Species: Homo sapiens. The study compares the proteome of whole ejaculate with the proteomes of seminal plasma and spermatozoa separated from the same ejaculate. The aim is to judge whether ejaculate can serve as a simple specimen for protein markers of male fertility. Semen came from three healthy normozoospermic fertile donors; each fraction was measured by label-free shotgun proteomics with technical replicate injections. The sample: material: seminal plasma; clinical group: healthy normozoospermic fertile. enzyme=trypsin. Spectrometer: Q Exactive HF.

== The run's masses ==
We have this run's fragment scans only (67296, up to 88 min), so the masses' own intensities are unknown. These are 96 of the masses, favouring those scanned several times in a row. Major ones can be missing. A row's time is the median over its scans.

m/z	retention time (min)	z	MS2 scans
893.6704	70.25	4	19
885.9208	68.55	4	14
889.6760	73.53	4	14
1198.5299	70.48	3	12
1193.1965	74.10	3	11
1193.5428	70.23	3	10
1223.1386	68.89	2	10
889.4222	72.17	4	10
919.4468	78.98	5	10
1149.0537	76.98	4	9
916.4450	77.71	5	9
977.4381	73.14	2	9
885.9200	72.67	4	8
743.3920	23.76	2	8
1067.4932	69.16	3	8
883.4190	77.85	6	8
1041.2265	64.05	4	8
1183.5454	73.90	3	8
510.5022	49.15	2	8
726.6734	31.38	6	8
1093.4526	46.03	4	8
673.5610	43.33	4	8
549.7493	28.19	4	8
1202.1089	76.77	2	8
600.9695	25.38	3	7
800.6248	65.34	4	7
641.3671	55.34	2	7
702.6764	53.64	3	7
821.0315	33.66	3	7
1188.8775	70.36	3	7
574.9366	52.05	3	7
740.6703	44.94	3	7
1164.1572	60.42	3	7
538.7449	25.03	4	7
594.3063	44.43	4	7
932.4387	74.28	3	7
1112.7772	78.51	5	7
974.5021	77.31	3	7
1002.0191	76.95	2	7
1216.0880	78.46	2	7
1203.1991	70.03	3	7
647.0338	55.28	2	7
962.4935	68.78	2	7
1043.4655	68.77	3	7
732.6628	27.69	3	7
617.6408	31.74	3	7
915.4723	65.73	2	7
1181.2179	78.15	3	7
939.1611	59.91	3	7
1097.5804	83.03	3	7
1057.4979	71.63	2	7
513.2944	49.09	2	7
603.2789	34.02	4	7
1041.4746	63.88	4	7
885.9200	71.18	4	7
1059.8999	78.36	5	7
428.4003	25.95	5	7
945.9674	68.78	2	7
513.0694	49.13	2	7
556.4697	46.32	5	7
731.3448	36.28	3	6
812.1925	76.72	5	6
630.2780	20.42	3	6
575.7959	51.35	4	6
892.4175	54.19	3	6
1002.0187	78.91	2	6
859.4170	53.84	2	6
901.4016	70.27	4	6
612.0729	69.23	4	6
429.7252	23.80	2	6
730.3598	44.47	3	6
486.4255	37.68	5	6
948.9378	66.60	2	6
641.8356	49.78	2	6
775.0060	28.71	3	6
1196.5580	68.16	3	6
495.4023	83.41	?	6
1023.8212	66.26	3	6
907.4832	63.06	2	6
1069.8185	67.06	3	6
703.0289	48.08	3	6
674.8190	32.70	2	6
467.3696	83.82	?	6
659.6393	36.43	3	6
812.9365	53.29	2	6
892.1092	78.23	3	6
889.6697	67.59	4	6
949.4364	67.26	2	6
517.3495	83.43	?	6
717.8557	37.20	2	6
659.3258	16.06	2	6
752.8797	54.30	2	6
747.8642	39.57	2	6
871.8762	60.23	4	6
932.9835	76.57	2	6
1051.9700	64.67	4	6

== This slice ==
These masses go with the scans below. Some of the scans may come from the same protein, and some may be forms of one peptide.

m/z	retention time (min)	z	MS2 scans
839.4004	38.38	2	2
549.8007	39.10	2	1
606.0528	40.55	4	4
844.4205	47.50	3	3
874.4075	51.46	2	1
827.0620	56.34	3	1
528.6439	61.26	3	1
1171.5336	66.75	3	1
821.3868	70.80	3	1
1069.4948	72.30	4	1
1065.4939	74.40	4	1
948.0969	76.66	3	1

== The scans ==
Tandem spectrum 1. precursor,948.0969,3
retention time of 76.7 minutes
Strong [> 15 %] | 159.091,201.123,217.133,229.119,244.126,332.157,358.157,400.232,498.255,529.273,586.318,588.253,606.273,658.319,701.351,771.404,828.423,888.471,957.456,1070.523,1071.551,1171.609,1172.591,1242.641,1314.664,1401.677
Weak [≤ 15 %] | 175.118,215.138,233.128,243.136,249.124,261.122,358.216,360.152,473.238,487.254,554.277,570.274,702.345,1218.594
Peptide matches:
1) DLEFTIYDDDDVSPFLEGLEERPQ, 0.99
Peak assignments: 244.126 -> y(2) | 400.232 -> y(3) | 529.273 -> y(4) | 658.319 -> y(5) | 771.404 -> y(6) | 828.423 -> y(7) | 957.456 -> y(8) | 1314.664 -> y(11) | 1401.677 -> y(12) | 701.351 -> y(12)²⁺ | 229.119 -> b(2) | 358.157 -> b(3) | 606.273 -> b(5) | 201.123 -> a(2) | 215.138 -> internal TI | 249.124 -> internal FT | 332.157 -> internal SPF | 487.254 -> internal PFLE

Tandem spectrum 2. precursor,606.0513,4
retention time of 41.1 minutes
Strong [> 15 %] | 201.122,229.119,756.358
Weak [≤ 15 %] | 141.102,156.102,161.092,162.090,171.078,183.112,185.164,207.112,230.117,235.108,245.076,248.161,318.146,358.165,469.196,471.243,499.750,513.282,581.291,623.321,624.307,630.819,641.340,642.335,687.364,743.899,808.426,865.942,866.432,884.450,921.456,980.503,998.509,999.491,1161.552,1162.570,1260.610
Peptide matches:
1) ATFIADNELWVVTSFMAYGSAK, 0.40
Peak assignments: 581.291 -> y(11)²⁺ | 630.819 -> y(12)²⁺ | 1161.552 -> b(10) | 1260.610 -> b(11) | 201.122 -> y(2)-NH3

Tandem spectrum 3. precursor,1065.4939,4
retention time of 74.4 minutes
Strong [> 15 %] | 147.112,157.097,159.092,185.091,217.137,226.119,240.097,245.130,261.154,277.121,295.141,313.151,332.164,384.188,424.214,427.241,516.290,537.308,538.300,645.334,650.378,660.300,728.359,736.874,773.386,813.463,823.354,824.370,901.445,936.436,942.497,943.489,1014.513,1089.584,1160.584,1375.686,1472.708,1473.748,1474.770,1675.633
Peptide matches:
1) MLSLAEQQLVDC[Carbamidomethyl]AQDFNNHGC[Carbamidomethyl]QGGLPSQAFEYILYNK, 0.90
Peak assignments: 147.112 -> y(1) | 261.154 -> y(2) | 424.214 -> y(3) | 537.308 -> y(4) | 650.378 -> y(5) | 813.463 -> y(6) | 942.497 -> y(7) | 1160.584 -> y(9) | 1375.686 -> y(11) | 736.874 -> y(12)²⁺ | 245.130 -> b(2) | 332.164 -> b(3) | 516.290 -> b(5) | 645.334 -> b(6) | 773.386 -> b(7) | 901.445 -> b(8) | 1014.513 -> b(9) | 728.359 -> y(12)-NH3²⁺ | 427.241 -> b(4)-H2O | 217.137 -> a(2) | 157.097 -> internal PS-CO | 185.091 -> internal PS | 277.121 -> internal FE | 295.141 -> internal PSQ-H2O | 313.151 -> internal PSQ | 384.188 -> internal PSQA | 660.300 -> internal PSQAFE

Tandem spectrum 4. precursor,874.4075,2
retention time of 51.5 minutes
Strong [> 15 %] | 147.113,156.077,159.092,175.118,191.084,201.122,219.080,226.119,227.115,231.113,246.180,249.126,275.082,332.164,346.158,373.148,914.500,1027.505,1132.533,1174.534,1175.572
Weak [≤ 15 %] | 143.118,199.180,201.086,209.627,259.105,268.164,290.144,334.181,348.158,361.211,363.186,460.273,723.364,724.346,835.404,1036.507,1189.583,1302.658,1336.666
Peptide matches:
1) M[Oxidation]ALNQFSDMSFAEIK, 0.90
Peak assignments: 147.113 -> y(1) | 460.273 -> y(4) | 1174.534 -> y(10) | 219.080 -> b(2) | 332.164 -> b(3) | 268.164 -> b(3)-CH4SO | 191.084 -> a(2)

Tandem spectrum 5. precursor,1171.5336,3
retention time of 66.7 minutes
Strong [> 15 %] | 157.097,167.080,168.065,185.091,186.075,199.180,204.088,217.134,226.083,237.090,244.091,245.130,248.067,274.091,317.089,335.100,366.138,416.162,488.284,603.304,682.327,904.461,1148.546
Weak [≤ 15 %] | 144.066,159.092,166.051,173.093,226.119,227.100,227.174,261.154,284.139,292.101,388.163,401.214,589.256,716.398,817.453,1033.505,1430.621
Peptide matches:
1) LIPSPFPEVWHTMDDNEENLDESTIDNLNK, 0.90
Peak assignments: 261.154 -> y(2) | 488.284 -> y(4) | 603.304 -> y(5) | 716.398 -> y(6) | 817.453 -> y(7) | 904.461 -> y(8) | 1033.505 -> y(9) | 1148.546 -> y(10) | 227.174 -> b(2) | 199.180 -> a(2) | 159.092 -> imm(W)

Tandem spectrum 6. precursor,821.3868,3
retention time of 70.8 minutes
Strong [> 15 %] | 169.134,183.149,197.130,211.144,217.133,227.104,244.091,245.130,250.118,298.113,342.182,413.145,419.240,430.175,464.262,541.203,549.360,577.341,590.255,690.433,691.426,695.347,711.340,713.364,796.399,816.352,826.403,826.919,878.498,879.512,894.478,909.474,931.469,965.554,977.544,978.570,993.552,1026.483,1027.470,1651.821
Peptide matches:
1) [Gln->pyro-Glu]-QWDQVEQDLADELITPQGHEK, 0.90
Peak assignments: 695.347 -> y(6) | 796.399 -> y(7) | 909.474 -> y(8) | 298.113 -> b(2) | 413.145 -> b(3) | 541.203 -> b(4) | 227.104 -> y(4)-NH3²⁺

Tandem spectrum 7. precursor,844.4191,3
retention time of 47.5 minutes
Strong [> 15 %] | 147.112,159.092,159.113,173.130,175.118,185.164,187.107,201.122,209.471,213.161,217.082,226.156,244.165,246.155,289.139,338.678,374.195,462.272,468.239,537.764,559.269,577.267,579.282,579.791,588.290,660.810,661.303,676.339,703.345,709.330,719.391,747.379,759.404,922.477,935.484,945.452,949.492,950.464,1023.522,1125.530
Peptide matches: unidentified

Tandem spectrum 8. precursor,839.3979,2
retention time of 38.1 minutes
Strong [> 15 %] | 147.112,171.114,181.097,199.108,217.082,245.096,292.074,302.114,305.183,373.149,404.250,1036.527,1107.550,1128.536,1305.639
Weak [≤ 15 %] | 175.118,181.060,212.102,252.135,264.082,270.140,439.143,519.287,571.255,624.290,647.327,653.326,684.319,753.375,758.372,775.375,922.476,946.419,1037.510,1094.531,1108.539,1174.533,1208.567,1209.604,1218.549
Peptide matches:
1) FN[Ammonia-loss]GAPTANFQQDVGTK, 0.75
Peak assignments: 147.112 -> y(1) | 305.183 -> y(3) | 404.250 -> y(4) | 519.287 -> y(5) | 647.327 -> y(6) | 922.476 -> y(8) | 1107.550 -> y(10) | 1208.567 -> y(11) | 1305.639 -> y(12) | 653.326 -> y(12)²⁺ | 245.096 -> b(2) | 302.114 -> b(3) | 373.149 -> b(4) | 571.255 -> b(6) | 758.372 -> y(7)-NH3 | 171.114 -> internal PT-CO | 181.097 -> internal PT-H2O | 199.108 -> internal PT

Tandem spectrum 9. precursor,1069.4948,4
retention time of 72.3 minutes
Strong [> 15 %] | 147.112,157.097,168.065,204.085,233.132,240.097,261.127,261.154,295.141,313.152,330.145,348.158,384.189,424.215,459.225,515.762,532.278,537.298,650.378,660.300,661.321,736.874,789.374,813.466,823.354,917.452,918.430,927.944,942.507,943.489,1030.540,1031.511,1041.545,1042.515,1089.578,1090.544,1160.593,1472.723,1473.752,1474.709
Relative to scan 3, the neutral mass is about 16.00 Da heavier. The peaks in common include that scan's y(2), y(3), y(4), y(5), y(6), y(7), y(9) and y(12)²⁺. Shifted by that mass: that scan's b(2) to 261.127, b(3) to 348.158, b(7) to 789.374, b(8) to 917.452, b(9) to 1030.540.
Peptide matches:
1) M[Oxidation]LSLAEQQLVDC[Carbamidomethyl]AQDFNNHGC[Carbamidomethyl]QGGLPSQAFEYILYNK, 0.90
Peak assignments: 147.112 -> y(1) | 261.154 -> y(2) | 424.215 -> y(3) | 537.298 -> y(4) | 650.378 -> y(5) | 813.466 -> y(6) | 942.507 -> y(7) | 1089.578 -> y(8) | 1160.593 -> y(9) | 1472.723 -> y(12) | 736.874 -> y(12)²⁺ | 261.127 -> b(2) | 348.158 -> b(3) | 532.278 -> b(5) | 661.321 -> b(6) | 789.374 -> b(7) | 917.452 -> b(8) | 1030.540 -> b(9) | 330.145 -> b(3)-H2O | 233.132 -> a(2) | 295.141 -> internal PSQ-H2O | 313.152 -> internal PSQ | 384.189 -> internal PSQA | 660.300 -> internal PSQAFE

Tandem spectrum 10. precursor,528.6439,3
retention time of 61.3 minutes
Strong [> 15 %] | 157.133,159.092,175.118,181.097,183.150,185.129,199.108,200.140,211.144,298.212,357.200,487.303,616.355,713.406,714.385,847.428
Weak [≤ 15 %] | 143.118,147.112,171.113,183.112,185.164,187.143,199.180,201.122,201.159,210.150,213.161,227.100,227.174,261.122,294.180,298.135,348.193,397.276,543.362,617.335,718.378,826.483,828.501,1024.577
Peptide matches:
1) ALLVYPTLPEALQR, 0.99
Peak assignments: 175.118 -> y(1) | 487.303 -> y(4) | 713.406 -> y(6) | 357.200 -> y(6)²⁺ | 826.483 -> y(7) | 1024.577 -> y(9) | 185.129 -> b(2) | 298.212 -> b(3) | 397.276 -> b(4) | 348.193 -> y(6)-H2O²⁺ | 157.133 -> a(2) | 171.113 -> internal PT-CO | 181.097 -> internal PT-H2O | 183.150 -> internal LP-CO | 185.164 -> internal LV-CO | 199.108 -> internal PT | 199.180 -> internal LL-CO | 211.144 -> internal LP | 213.161 -> internal LV | 227.100 -> internal PE | 227.174 -> internal LL | 261.122 -> internal YP

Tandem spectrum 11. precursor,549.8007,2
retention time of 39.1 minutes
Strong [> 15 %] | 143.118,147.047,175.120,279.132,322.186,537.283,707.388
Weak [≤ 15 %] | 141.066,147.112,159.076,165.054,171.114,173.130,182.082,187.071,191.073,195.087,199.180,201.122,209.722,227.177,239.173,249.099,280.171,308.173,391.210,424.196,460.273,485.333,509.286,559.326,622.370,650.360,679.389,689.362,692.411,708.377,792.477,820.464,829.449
Peptide matches:
1) GLLTQHGIPY, 0.98
Peak assignments: 182.082 -> y(1) | 279.132 -> y(2) | 171.114 -> b(2) | 650.360 -> b(6) | 707.388 -> b(7) | 820.464 -> b(8) | 689.362 -> b(7)-H2O | 143.118 -> a(2) | 622.370 -> a(6) | 679.389 -> a(7) | 792.477 -> a(8) | 195.087 -> internal HG | 199.180 -> internal LL-CO | 227.177 -> internal LL | 308.173 -> internal HGI | 424.196 -> internal TQHG

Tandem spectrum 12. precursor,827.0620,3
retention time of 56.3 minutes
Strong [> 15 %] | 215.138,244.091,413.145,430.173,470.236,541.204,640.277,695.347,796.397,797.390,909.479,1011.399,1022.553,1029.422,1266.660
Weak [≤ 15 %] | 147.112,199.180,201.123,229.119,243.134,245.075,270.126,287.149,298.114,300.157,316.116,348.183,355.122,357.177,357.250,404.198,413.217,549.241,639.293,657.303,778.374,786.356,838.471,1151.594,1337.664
Relative to scan 6, the neutral mass is about 17.03 Da heavier. Recurring here: that scan's y(6), y(7) and y(8). Moved by the same mass: scan 6's b(3) to 430.173.
Peptide matches:
1) QWDQVEQDLADELITPQGHEK, 0.99
Peak assignments: 147.112 -> y(1) | 413.217 -> y(3) | 470.236 -> y(4) | 695.347 -> y(6) | 348.183 -> y(6)²⁺ | 796.397 -> y(7) | 909.479 -> y(8) | 1022.553 -> y(9) | 1151.594 -> y(10) | 1337.664 -> y(12) | 430.173 -> b(3) | 657.303 -> b(5) | 786.356 -> b(6) | 1029.422 -> b(8) | 778.374 -> y(7)-H2O | 298.114 -> b(2)-NH3 | 413.145 -> b(3)-NH3 | 541.204 -> b(4)-NH3 | 639.293 -> b(5)-H2O | 640.277 -> b(5)-NH3 | 1011.399 -> b(8)-H2O | 287.149 -> a(2) | 201.123 -> internal VE-CO | 215.138 -> internal IT | 229.119 -> internal VE | 243.134 -> internal EL | 244.091 -> internal DQ | 245.075 -> internal DE | 300.157 -> internal DLA | 316.116 -> internal ADE | 357.177 -> internal QVE | 549.241 -> internal PQGHE

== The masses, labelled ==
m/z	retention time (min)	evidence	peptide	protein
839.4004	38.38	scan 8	FN[Ammonia-loss]GAPTANFQQDVGTK (uncertain)	ST6GAL1, if the peptide is right
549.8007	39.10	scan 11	GLLTQHGIPY	GNPTG
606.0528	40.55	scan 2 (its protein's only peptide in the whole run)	ATFIADNELWVVTSFMAYGSAK (only a guess)	STRADA, if the peptide is right (rests on one peptide)
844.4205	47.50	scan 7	unknown	-
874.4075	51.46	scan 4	M[Oxidation]ALNQFSDMSFAEIK	CTSH
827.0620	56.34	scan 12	QWDQVEQDLADELITPQGHEK	GNPTG
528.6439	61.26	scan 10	ALLVYPTLPEALQR	GNPTG
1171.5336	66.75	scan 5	LIPSPFPEVWHTMDDNEENLDESTIDNLNK	QPCT
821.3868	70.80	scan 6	[Gln->pyro-Glu]-QWDQVEQDLADELITPQGHEK	GNPTG
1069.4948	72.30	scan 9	M[Oxidation]LSLAEQQLVDC[Carbamidomethyl]AQDFNNHGC[Carbamidomethyl]QGGLPSQAFEYILYNK	CTSH
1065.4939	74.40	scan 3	MLSLAEQQLVDC[Carbamidomethyl]AQDFNNHGC[Carbamidomethyl]QGGLPSQAFEYILYNK	CTSH
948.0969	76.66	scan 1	DLEFTIYDDDDVSPFLEGLEERPQ	PSMA1

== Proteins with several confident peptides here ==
- Scans 3, 4 and 9: 2 peptides of Pro-cathepsin H (CTSH, P09668). These scans cover residues 77-91 and 161-197 of its 335 residues.
- Scans 6, 10, 11 and 12: 3 peptides of N-acetylglucosamine-1-phosphotransferase subunit gamma (GNPTG, Q9UJJ9). These scans cover residues 173-207 and 261-270 of its 305 residues.